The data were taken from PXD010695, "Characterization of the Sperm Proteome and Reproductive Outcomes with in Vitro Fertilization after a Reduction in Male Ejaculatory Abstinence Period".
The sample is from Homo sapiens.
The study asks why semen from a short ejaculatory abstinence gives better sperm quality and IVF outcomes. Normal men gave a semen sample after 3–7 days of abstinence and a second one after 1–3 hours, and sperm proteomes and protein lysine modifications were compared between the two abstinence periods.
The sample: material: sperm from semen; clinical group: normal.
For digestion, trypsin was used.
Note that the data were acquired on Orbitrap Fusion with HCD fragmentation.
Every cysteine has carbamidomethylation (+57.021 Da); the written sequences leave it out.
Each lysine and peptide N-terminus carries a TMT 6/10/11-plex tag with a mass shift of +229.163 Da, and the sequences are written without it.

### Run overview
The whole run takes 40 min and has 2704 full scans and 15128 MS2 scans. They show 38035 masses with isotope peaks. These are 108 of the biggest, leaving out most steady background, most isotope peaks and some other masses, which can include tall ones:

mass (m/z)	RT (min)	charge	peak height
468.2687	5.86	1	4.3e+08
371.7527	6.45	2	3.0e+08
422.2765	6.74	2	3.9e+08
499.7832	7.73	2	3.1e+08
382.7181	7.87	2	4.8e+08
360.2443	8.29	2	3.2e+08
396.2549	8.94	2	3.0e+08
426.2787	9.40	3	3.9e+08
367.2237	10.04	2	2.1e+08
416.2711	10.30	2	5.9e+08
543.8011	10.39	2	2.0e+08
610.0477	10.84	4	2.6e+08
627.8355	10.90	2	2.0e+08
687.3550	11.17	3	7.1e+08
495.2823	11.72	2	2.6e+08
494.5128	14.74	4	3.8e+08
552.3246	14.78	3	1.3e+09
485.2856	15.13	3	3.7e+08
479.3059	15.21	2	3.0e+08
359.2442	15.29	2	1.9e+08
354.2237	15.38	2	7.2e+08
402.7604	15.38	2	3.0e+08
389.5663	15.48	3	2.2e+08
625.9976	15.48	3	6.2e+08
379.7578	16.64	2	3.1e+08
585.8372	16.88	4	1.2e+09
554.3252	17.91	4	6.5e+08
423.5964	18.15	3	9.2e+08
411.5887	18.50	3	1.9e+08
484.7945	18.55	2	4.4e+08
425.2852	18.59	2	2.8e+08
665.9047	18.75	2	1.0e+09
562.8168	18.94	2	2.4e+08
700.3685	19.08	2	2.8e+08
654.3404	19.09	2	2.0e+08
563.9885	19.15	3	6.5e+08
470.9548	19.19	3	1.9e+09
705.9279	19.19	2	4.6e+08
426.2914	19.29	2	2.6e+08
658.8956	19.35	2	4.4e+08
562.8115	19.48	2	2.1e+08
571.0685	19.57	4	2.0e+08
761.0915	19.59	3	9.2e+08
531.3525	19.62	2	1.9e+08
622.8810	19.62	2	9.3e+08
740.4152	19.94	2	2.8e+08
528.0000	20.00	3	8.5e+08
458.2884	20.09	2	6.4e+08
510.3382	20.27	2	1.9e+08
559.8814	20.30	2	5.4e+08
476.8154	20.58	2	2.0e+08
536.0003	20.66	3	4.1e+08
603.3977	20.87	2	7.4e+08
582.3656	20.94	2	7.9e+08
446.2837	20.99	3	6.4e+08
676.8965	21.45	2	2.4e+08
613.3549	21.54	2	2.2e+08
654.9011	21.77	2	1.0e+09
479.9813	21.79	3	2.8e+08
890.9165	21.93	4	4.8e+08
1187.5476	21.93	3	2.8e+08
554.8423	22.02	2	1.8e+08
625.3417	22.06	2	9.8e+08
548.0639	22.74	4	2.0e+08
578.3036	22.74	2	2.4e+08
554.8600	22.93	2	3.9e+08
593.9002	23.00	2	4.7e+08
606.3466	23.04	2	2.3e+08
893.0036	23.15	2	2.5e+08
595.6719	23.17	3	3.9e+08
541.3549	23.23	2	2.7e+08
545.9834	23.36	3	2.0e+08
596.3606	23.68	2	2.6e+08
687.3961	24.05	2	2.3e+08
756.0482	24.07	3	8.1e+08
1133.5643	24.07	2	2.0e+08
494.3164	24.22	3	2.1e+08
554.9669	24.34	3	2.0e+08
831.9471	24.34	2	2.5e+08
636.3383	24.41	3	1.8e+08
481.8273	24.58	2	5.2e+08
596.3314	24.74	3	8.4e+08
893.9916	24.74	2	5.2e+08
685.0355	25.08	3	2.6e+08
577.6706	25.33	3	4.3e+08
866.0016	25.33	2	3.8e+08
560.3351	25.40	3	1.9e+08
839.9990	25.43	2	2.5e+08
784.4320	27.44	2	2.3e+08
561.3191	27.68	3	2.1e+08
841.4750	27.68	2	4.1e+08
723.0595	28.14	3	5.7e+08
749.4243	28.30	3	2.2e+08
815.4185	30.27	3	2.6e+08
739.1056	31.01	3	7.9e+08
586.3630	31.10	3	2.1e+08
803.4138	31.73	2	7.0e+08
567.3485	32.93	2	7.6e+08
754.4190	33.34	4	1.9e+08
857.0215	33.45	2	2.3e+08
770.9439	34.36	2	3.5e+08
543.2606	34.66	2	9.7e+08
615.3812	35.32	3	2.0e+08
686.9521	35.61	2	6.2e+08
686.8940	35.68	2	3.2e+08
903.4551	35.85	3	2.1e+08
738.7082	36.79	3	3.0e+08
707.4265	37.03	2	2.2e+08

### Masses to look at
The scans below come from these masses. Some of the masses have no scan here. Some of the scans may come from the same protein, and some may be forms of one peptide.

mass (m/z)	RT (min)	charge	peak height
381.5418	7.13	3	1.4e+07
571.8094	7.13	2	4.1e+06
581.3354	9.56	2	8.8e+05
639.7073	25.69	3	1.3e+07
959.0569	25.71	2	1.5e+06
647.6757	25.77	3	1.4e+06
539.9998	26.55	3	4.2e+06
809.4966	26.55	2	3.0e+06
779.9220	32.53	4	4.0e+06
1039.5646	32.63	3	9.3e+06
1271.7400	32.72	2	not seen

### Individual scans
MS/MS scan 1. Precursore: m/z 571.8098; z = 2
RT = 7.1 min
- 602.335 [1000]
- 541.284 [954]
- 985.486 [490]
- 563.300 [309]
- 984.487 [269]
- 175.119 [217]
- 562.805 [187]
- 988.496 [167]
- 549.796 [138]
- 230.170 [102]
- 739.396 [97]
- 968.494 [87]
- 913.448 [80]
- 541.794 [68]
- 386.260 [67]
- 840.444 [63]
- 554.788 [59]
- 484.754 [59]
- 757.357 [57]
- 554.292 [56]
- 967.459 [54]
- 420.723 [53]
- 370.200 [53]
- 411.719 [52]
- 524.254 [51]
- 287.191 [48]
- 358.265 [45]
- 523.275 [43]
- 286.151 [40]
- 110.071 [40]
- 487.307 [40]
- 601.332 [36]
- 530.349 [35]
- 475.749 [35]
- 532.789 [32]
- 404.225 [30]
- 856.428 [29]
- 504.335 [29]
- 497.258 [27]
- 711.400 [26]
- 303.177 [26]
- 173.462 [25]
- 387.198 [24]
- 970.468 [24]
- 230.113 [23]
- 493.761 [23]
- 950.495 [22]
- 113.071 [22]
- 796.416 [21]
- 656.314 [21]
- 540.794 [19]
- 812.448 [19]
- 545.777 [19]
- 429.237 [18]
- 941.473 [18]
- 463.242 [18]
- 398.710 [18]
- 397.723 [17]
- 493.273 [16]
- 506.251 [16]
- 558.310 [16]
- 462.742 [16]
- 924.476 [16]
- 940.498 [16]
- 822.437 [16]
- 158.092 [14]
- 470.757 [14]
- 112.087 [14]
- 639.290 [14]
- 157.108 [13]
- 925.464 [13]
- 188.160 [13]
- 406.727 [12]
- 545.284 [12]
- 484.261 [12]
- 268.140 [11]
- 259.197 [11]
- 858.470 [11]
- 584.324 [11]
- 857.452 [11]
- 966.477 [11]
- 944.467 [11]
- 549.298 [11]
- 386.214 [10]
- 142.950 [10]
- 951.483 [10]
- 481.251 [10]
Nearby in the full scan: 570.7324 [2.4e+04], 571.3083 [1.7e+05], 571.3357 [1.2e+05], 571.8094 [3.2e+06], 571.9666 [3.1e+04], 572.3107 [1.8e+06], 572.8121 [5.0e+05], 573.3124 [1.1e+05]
Best hit: GVTDHTQR, near certain
Source protein: Cytoplasmic dynein 1 heavy chain 1 (DYNC1H1, Q14204)
Fragment annotation: 110.071 [H immonium], 112.087 [R-NH3 immonium], 157.108 [y1-H2O], 158.092 [y1-NH3], 175.119 [y1], 230.113 [int(TQ)], 230.170 [whole tag], 259.197 [a1], 286.151 [y2-NH3], 287.191 [b1], 303.177 [y2], 358.265 [a2], 370.200 [b5^2+], 386.214 [y3-H2O], 386.260 [b2], 387.198 [y3-NH3], 404.225 [y3], 411.719 [b6-H2O^2+], 420.723 [b6^2+], 475.749 [b7-H2O^2+], 484.754 [b7^2+], 487.307 [b3], 523.275 [y4-H2O], 524.254 [y4-NH3], 541.284 [y4], 562.805 [p-H2O^2+], 563.300 [p-NH3^2+], 584.324 [b4-H2O], 602.335 [b4], 639.290 [y5-NH3], 656.314 [y5], 711.400 [a5], 739.396 [b5], 757.357 [y6], 812.448 [a6], 822.437 [b6-H2O], 840.444 [b6], 856.428 [y7], 950.495 [b7-H2O], 968.494 [b7]

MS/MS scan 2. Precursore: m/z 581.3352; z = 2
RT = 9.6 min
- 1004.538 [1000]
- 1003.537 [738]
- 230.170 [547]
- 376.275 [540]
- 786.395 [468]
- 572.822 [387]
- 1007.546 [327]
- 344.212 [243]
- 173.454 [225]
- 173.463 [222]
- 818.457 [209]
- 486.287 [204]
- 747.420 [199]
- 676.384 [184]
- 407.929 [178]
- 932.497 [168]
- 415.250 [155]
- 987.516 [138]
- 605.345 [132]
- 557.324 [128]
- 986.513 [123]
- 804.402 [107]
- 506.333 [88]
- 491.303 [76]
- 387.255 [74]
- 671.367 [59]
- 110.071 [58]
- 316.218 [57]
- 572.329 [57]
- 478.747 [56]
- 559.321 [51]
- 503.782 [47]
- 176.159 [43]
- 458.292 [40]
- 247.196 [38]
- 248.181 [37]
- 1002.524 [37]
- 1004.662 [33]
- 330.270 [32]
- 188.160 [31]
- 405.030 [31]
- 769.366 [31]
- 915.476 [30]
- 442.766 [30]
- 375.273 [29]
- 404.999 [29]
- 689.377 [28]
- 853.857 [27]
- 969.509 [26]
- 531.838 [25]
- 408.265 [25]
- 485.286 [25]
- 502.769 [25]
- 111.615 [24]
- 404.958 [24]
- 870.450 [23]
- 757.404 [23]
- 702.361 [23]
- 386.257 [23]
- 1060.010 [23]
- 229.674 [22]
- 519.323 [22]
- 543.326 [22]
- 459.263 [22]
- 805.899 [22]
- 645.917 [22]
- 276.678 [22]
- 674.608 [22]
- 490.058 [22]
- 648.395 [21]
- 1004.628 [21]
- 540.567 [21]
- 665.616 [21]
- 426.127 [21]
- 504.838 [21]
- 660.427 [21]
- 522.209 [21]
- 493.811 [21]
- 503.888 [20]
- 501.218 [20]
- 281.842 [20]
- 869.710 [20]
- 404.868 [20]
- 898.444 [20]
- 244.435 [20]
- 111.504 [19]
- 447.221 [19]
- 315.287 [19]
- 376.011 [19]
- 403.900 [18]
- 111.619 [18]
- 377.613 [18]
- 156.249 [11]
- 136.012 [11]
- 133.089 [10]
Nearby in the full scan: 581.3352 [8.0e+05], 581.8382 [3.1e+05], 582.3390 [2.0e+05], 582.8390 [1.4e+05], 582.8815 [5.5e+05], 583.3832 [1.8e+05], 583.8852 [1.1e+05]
Best hit: NAAANDK, near certain
Source protein: Cytoplasmic dynein 1 heavy chain 1 (DYNC1H1, Q14204)
Fragment annotation: 230.170 [whole tag], 316.218 [a1], 344.212 [b1], 376.275 [y1], 387.255 [a2], 415.250 [b2], 458.292 [a3], 486.287 [b3], 491.303 [y2], 557.324 [b4], 572.329 [p-H2O^2+], 572.822 [p-NH3^2+], 605.345 [y3], 671.367 [b5], 676.384 [y4], 747.420 [y5], 769.366 [b6-NH3], 786.395 [b6], 818.457 [y6]

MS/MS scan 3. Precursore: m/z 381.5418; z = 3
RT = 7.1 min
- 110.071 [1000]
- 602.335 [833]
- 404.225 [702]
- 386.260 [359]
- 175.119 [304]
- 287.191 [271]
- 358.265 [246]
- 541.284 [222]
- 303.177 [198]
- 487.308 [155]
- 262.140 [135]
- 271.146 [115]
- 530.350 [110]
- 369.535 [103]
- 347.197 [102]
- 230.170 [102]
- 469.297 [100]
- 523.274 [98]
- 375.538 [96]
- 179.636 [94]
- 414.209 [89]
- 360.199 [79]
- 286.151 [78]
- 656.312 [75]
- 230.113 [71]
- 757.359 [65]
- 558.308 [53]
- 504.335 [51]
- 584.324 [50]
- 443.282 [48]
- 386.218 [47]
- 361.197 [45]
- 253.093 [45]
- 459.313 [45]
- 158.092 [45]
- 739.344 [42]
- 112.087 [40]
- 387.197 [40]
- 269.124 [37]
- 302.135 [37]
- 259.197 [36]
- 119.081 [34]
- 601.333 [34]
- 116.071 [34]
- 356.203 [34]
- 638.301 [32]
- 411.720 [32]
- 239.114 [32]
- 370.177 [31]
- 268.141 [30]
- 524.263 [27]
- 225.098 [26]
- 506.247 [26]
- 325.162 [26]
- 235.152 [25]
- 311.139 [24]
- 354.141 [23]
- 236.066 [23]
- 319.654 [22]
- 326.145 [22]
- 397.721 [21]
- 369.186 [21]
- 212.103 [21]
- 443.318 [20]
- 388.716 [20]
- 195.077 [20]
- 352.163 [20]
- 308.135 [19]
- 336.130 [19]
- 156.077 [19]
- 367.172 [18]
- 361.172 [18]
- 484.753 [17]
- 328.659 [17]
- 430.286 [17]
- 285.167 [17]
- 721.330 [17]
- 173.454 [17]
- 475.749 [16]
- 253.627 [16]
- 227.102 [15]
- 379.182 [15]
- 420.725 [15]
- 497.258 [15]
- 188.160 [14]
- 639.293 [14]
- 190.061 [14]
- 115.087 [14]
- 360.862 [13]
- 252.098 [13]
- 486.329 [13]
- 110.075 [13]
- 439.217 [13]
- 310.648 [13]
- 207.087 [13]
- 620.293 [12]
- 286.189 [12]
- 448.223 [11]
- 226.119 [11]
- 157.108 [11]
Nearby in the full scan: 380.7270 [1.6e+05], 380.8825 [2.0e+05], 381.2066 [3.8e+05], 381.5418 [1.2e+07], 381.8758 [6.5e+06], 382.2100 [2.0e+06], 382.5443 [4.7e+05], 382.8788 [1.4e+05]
Same neutral mass as scan 1, at another charge and at about the same time. The peaks in common include scan 1's b6^2+, b7^2+, y1, y2, y3, y4, y5 and y6.
Best hit: GVTDHTQR, near certain
Source protein: Cytoplasmic dynein 1 heavy chain 1 (DYNC1H1, Q14204)
Fragment annotation: 110.071 [H immonium], 112.087 [R-NH3 immonium], 157.108 [y1-H2O], 158.092 [y1-NH3], 175.119 [y1], 212.103 [int(TQ-H2O)], 225.098 [int(DH-CO)], 230.113 [int(TQ)], 230.170 [whole tag], 239.114 [int(HT)], 253.093 [int(DH)], 259.197 [a1], 262.140 [y4-H2O^2+], 271.146 [y4^2+], 285.167 [y2-H2O], 286.151 [y2-NH3], 287.191 [b1], 303.177 [y2], 319.654 [y5-H2O^2+], 328.659 [y5^2+], 336.130 [int(TDH-H2O)], 354.141 [int(TDH)], 358.265 [a2], 361.197 [b5-H2O^2+], 367.172 [int(HTQ)], 370.177 [y6-H2O^2+], 375.538 [p-H2O^3+], 379.182 [y6^2+], 386.218 [y3-H2O], 386.260 [b2], 387.197 [y3-NH3], 404.225 [y3], 411.720 [b6-H2O^2+], 420.725 [b6^2+], 459.313 [a3], 469.297 [b3-H2O], 475.749 [b7-H2O^2+], 484.753 [b7^2+], 487.308 [b3], 523.274 [y4-H2O], 541.284 [y4], 584.324 [b4-H2O], 602.335 [b4], 638.301 [y5-H2O], 656.312 [y5], 739.344 [y6-H2O], 757.359 [y6]

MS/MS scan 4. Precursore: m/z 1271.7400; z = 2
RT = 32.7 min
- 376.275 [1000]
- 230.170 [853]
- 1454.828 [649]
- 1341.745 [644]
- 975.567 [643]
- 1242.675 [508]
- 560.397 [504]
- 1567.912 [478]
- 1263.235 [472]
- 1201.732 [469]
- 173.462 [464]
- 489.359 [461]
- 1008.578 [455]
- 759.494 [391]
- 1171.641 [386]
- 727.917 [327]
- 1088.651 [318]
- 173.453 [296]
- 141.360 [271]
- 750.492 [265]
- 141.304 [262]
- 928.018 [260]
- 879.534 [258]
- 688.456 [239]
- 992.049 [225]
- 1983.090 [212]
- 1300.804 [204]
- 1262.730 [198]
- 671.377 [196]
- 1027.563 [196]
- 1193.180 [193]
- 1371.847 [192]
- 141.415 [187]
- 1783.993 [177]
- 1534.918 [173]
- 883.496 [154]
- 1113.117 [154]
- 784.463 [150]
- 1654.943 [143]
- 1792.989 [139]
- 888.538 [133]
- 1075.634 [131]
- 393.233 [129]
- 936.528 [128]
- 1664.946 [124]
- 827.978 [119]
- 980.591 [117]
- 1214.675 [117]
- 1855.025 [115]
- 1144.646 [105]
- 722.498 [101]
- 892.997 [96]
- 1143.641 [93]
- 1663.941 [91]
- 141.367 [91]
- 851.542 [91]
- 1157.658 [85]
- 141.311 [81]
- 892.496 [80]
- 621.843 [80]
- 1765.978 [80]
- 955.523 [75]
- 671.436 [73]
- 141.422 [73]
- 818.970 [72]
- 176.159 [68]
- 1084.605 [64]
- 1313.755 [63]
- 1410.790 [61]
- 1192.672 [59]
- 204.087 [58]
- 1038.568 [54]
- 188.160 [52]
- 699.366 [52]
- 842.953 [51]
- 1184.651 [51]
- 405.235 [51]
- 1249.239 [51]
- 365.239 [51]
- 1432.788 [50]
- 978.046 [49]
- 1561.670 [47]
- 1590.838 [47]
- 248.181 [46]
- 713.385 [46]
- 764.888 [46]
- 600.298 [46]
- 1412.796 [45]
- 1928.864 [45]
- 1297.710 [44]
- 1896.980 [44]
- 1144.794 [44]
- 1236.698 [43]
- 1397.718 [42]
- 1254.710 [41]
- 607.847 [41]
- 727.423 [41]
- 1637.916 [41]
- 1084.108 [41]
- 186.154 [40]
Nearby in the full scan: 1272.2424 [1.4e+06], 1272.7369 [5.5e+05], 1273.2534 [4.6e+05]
Best hit: YKEEYAVLISEAQAIK, near certain
Source protein: Cytoplasmic dynein 1 heavy chain 1 (DYNC1H1, Q14204)
Fragment annotation: 230.170 [whole tag], 365.239 [a1], 376.275 [y1], 393.233 [b1], 489.359 [y2], 560.397 [y3], 671.436 [y4-NH3], 688.456 [y4], 722.498 [a2], 727.917 [b8^2+], 750.492 [b2], 759.494 [y5], 784.463 [b9^2+], 818.970 [b10-H2O^2+], 827.978 [b10^2+], 851.542 [a3], 879.534 [b3], 883.496 [b11-H2O^2+], 888.538 [y6], 892.496 [b11^2+], 892.997 [b11^2+ iso1], 928.018 [b12^2+], 975.567 [y7], 992.049 [b13^2+], 1008.578 [b4], 1027.563 [b14^2+], 1075.634 [y15^2+], 1084.108 [b15^2+], 1084.605 [b15^2+ iso1], 1088.651 [y8], 1143.641 [a5], 1144.646 [a5 iso1], 1171.641 [b5], 1201.732 [y9], 1214.675 [a6], 1242.675 [b6], 1262.730 [p-H2O^2+], 1263.235 [p-NH3^2+], 1300.804 [y10], 1313.755 [a7], 1341.745 [b7], 1371.847 [y11], 1454.828 [b8], 1534.918 [y12], 1567.912 [b9], 1637.916 [b10-NH3], 1654.943 [b10], 1663.941 [y13], 1664.946 [y13 iso1], 1765.978 [b11-H2O], 1783.993 [b11], 1792.989 [y14], 1855.025 [b12], 1983.090 [b13]

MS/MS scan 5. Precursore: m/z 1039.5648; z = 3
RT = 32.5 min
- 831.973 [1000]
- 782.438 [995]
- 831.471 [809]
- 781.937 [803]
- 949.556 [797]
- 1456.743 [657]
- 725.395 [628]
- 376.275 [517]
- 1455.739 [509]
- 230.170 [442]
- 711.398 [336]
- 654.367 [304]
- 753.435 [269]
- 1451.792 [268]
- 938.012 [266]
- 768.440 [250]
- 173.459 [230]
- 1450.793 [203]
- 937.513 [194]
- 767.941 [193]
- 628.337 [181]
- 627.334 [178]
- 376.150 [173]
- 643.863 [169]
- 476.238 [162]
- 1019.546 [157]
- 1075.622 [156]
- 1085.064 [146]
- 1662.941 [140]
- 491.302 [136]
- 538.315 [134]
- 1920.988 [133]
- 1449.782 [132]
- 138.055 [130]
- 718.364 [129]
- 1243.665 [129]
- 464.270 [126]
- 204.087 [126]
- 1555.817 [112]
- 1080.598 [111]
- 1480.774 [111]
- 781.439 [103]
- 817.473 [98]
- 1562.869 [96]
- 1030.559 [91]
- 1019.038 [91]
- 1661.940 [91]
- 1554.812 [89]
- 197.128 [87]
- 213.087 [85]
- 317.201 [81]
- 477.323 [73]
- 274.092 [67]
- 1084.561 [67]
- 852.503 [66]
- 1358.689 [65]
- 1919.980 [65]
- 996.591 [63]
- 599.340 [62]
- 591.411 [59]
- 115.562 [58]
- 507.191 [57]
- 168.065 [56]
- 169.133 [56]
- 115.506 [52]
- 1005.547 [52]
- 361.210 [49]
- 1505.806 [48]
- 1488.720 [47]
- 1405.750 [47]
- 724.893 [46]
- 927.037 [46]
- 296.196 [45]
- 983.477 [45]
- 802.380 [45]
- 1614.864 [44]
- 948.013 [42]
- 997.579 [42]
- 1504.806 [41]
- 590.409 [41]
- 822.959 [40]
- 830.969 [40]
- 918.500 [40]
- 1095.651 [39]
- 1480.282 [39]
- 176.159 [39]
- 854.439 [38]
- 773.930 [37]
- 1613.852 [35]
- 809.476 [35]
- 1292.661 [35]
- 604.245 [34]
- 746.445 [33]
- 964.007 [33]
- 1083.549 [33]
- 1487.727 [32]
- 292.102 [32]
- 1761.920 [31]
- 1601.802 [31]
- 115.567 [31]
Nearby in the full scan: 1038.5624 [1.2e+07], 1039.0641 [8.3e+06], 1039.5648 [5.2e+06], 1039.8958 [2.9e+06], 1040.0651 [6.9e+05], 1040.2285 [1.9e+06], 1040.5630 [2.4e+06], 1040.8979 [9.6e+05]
Best hit: MDLEKPNYIVPDYMPVVYDK, near certain
Source protein: Cytoplasmic dynein 1 heavy chain 1 (DYNC1H1, Q14204)
Fragment annotation: 169.133 [int(VP-CO)], 197.128 [int(VP)], 213.087 [int(PD)], 230.170 [whole tag], 296.196 [int(PVV)], 361.210 [b1], 376.150 [int(PDY)], 376.275 [y1], 476.238 [b2], 491.302 [y2], 507.191 [int(PDYM)], 538.315 [b5^2+], 604.245 [int(PDYMP)], 643.863 [b7^2+], 654.367 [y3], 718.364 [b4], 725.395 [b8^2+], 753.435 [y4], 781.937 [b9^2+], 782.438 [b9^2+ iso1], 822.959 [b10-NH3^2+], 831.471 [b10^2+], 831.973 [b10^2+ iso1], 852.503 [y5], 937.513 [b12^2+], 938.012 [b12^2+ iso1], 949.556 [y6], 1019.038 [b13^2+], 1019.546 [b13^2+ iso1], 1075.622 [b5], 1080.598 [y7], 1084.561 [b14^2+], 1085.064 [b14^2+ iso1], 1243.665 [y8], 1358.689 [y9], 1449.782 [b8], 1450.793 [b8 iso1], 1451.792 [b8 iso2], 1455.739 [y10], 1456.743 [y10 iso1], 1554.812 [y11], 1555.817 [y11 iso1], 1562.869 [b9], 1661.940 [b10], 1662.941 [b10 iso1]

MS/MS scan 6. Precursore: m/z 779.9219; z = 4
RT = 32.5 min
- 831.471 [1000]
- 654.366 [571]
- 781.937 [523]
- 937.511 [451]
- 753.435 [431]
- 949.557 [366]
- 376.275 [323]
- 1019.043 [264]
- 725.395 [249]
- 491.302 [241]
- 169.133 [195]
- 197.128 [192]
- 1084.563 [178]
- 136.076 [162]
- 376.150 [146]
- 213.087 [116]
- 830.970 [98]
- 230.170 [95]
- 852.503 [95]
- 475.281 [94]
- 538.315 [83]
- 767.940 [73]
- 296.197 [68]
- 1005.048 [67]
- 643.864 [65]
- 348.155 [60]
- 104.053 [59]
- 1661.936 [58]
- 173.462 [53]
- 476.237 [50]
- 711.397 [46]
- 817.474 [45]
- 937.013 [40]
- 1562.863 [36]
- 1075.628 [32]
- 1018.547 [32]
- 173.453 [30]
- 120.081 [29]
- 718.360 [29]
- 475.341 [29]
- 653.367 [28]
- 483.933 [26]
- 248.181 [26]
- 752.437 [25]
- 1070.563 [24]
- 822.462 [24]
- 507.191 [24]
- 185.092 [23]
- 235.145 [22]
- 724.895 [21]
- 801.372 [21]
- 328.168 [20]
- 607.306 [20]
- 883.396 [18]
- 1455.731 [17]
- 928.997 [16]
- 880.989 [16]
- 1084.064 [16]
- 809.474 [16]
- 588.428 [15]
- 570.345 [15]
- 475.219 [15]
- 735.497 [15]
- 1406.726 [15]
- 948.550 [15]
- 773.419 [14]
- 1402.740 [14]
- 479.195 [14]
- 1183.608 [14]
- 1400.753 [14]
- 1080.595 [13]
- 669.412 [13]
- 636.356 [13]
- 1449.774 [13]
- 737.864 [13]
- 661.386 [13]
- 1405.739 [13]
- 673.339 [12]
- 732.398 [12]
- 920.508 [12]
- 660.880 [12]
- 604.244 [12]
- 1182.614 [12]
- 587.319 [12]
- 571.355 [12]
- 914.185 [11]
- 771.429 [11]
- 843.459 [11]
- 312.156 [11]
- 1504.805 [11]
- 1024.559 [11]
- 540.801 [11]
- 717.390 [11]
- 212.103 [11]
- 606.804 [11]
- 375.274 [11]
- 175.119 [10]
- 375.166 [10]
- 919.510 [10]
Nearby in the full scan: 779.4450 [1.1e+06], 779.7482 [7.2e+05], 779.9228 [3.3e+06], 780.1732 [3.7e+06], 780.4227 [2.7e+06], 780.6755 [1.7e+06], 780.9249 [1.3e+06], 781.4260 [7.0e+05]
Same neutral mass as scan 5, in a different charge state and at about the same time. Recurring here: scan 5's y1, y2, y3, y4, y5, y6, y7 and y10.
Best hit: MDLEKPNYIVPDYMPVVYDK, near certain
Source protein: Cytoplasmic dynein 1 heavy chain 1 (DYNC1H1, Q14204)
Fragment annotation: 104.053 [M immonium], 136.076 [Y immonium], 169.133 [int(VP-CO)], 185.092 [int(PD-CO)], 197.128 [int(VP)], 212.103 [int(PN)], 213.087 [int(PD)], 230.170 [whole tag], 296.197 [int(PVV)], 312.156 [int(VPD)], 328.168 [int(MPV)], 375.166 [int(PNY)], 376.150 [int(PDY)], 376.275 [y1], 475.219 [int(VPDY)], 475.281 [y6^2+], 476.237 [b2], 491.302 [y2], 507.191 [int(PDYM)], 538.315 [b5^2+], 540.801 [y7^2+], 587.319 [int(PNYIV)], 604.244 [int(PDYMP)], 636.356 [y3-H2O], 643.864 [b7^2+], 654.366 [y3], 718.360 [b4], 725.395 [b8^2+], 753.435 [y4], 773.419 [b9-NH3^2+], 781.937 [b9^2+], 822.462 [b10-H2O^2+], 831.471 [b10^2+], 843.459 [y17^3+], 852.503 [y5], 928.997 [b12-NH3^2+], 937.511 [b12^2+], 949.557 [y6], 1019.043 [b13^2+], 1075.628 [b5], 1080.595 [y7], 1084.563 [b14^2+], 1182.614 [b16^2+], 1449.774 [b8], 1455.731 [y10], 1562.863 [b9], 1661.936 [b10]

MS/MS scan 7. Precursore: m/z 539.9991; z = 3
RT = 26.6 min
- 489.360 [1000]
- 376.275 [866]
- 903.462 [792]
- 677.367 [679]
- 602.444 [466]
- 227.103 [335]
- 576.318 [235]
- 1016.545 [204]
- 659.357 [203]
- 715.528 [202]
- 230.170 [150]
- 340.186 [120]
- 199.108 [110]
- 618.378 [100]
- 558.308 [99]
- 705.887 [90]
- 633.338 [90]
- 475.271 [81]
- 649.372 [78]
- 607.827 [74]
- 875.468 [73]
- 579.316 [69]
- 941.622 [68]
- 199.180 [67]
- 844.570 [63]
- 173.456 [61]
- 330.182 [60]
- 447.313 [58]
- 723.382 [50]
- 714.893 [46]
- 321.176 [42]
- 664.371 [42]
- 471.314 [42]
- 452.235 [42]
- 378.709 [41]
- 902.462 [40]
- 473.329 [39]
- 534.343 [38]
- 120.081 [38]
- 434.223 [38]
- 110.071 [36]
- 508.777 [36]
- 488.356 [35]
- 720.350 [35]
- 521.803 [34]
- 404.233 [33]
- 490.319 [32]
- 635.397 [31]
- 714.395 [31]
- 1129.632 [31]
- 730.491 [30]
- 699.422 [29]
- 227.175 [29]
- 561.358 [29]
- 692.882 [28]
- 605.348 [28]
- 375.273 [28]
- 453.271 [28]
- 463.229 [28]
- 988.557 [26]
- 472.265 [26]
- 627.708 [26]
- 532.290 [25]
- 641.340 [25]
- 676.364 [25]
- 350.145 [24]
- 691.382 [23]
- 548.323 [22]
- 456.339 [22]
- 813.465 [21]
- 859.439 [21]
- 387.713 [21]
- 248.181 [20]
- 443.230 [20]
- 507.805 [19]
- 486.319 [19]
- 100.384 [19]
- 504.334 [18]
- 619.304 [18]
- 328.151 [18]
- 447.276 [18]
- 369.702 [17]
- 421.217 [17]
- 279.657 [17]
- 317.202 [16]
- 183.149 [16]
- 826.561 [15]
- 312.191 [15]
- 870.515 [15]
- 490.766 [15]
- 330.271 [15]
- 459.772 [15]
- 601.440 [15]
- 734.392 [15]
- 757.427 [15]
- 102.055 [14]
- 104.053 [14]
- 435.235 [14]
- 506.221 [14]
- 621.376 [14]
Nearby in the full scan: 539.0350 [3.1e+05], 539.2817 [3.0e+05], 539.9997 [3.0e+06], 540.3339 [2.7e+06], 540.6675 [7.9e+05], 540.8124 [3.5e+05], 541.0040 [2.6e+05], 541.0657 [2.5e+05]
Best hit: SSATTPELLLK, near certain
Source protein: Cytoplasmic dynein 1 heavy chain 1 (DYNC1H1, Q14204)
Fragment annotation: 102.055 [E immonium], 199.108 [int(TP)], 199.180 [int(LL-CO)], 227.103 [int(PE)], 227.175 [int(LL)], 230.170 [whole tag], 317.202 [b1], 328.151 [int(TPE)], 340.186 [int(PEL)], 376.275 [y1], 404.233 [b2], 447.276 [a3], 453.271 [int(PELL)], 471.314 [y6^2+], 475.271 [b3], 489.360 [y2], 548.323 [a4], 558.308 [b4-H2O], 576.318 [b4], 602.444 [y3], 649.372 [a5], 659.357 [b5-H2O], 677.367 [b5], 715.528 [y4], 826.561 [y5-H2O], 844.570 [y5], 875.468 [a7], 903.462 [b7], 941.622 [y6], 988.557 [a8], 1016.545 [b8], 1129.632 [b9]

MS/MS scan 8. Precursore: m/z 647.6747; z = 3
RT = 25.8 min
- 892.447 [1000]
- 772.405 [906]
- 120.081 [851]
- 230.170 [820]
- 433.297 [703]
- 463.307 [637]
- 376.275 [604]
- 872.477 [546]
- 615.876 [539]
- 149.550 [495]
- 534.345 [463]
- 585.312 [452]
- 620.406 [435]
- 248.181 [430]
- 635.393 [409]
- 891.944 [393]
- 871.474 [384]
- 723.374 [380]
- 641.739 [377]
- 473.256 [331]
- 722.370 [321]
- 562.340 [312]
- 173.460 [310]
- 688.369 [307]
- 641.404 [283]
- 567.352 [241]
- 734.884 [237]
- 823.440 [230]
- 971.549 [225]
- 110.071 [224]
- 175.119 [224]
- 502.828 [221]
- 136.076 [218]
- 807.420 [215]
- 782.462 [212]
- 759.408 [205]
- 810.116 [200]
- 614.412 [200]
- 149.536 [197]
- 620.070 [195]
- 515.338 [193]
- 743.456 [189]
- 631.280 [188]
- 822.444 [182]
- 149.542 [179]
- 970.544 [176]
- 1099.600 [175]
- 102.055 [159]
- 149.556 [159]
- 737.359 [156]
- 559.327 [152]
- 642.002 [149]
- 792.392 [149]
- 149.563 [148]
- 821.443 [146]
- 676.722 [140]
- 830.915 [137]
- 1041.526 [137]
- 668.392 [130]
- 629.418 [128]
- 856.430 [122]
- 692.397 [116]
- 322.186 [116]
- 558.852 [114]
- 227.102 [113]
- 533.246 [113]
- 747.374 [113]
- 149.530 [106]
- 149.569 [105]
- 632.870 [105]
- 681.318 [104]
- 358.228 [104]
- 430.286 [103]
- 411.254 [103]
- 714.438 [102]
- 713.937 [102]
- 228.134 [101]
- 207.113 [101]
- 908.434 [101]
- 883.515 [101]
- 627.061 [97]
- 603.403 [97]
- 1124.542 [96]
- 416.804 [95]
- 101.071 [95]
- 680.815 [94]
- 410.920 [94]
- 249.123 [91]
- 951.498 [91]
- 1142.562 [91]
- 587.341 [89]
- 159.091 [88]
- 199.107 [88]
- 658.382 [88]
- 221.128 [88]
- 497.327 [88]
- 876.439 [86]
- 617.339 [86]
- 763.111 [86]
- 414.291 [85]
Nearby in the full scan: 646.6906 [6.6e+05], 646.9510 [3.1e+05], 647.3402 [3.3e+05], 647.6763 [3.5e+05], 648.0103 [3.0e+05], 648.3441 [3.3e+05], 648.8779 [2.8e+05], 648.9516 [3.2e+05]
Best hit: unknown

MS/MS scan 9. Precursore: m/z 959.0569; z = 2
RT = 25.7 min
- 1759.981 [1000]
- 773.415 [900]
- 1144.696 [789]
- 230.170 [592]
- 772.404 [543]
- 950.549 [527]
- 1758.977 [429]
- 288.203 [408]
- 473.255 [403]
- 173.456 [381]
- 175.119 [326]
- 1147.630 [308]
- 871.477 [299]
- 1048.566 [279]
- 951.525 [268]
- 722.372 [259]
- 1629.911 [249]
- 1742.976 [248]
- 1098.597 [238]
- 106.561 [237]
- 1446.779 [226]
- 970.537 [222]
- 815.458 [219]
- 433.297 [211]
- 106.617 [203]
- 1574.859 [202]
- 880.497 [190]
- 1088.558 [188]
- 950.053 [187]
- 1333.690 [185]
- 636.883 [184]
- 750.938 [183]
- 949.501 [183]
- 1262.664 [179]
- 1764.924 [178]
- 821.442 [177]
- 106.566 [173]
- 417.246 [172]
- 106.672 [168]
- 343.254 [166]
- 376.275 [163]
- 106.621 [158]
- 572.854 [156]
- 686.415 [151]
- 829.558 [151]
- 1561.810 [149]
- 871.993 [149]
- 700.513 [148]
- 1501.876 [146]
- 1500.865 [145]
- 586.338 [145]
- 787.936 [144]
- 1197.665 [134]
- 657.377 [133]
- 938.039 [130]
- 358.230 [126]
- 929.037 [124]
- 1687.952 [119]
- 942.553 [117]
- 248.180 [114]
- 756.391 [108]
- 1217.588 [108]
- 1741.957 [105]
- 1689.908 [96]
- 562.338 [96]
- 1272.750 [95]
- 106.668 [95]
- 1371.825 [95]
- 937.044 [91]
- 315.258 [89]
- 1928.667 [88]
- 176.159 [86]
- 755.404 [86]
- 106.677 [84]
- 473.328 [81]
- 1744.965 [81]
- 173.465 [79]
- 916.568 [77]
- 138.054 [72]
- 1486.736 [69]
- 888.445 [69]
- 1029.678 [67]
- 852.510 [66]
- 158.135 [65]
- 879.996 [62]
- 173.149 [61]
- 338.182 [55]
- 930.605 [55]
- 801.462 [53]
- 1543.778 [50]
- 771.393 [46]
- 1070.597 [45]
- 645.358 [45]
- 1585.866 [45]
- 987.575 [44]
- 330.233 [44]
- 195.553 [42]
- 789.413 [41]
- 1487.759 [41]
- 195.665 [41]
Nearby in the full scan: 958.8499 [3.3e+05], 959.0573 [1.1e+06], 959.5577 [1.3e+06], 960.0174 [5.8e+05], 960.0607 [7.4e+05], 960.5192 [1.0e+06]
Best hit: IKETVDQVEELR, near certain
Source protein: Cytoplasmic dynein 1 heavy chain 1 (DYNC1H1, Q14204)
Fragment annotation: 175.119 [y1], 230.170 [whole tag], 288.203 [y2], 315.258 [a1], 343.254 [b1], 417.246 [y3], 572.854 [b6^2+], 636.883 [b7^2+], 645.358 [y5], 686.415 [b8^2+], 700.513 [b2], 750.938 [b9^2+], 755.404 [y6-H2O], 756.391 [y6-NH3], 773.415 [y6], 787.936 [y11^2+], 815.458 [b10^2+], 829.558 [b3], 871.993 [b11^2+], 888.445 [y7], 930.605 [b4], 950.053 [p-H2O^2+], 950.549 [p-NH3^2+], 1029.678 [b5], 1088.558 [y9], 1144.696 [b6], 1217.588 [y10], 1272.750 [b7], 1371.825 [b8], 1500.865 [b9], 1501.876 [b9 iso1], 1574.859 [y11], 1629.911 [b10]
Probably co-isolated: QDLADVVQVCEGK (2+), giving 376.275 [y1], 433.297 [y2], 473.255 [b2], 562.338 [y3], 586.338 [b3], 657.377 [b4], 722.372 [y4], 772.404 [b5], 821.442 [y5], 871.477 [b6], 949.501 [y6], 970.537 [b7], 1048.566 [y7], 1098.597 [b8], 1147.630 [y8], 1197.665 [b9], 1262.664 [y9], 1333.690 [y10], 1446.779 [y11], 1486.736 [b11], 1561.810 [y12]

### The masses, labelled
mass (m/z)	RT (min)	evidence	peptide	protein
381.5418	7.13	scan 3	GVTDHTQR	DYNC1H1
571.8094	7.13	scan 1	GVTDHTQR	DYNC1H1
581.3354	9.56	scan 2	NAAANDK	DYNC1H1
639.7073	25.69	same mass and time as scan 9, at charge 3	IKETVDQVEELR	DYNC1H1
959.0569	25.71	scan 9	IKETVDQVEELR	DYNC1H1
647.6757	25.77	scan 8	unknown	-
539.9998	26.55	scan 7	SSATTPELLLK	DYNC1H1
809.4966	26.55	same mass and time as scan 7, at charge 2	SSATTPELLLK	DYNC1H1
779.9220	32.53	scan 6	MDLEKPNYIVPDYMPVVYDK	DYNC1H1
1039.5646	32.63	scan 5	MDLEKPNYIVPDYMPVVYDK	DYNC1H1
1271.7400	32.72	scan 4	YKEEYAVLISEAQAIK	DYNC1H1

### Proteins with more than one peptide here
- Scans 1, 2, 3, 4, 5, 6, 7 and 9: 6 peptides of Cytoplasmic dynein 1 heavy chain 1 (DYNC1H1, Q14204). These scans cover residues 2623-2633, 3113-3132, 3208-3219, 3233-3239, 3447-3462 and 3848-3855 of its 4646 residues.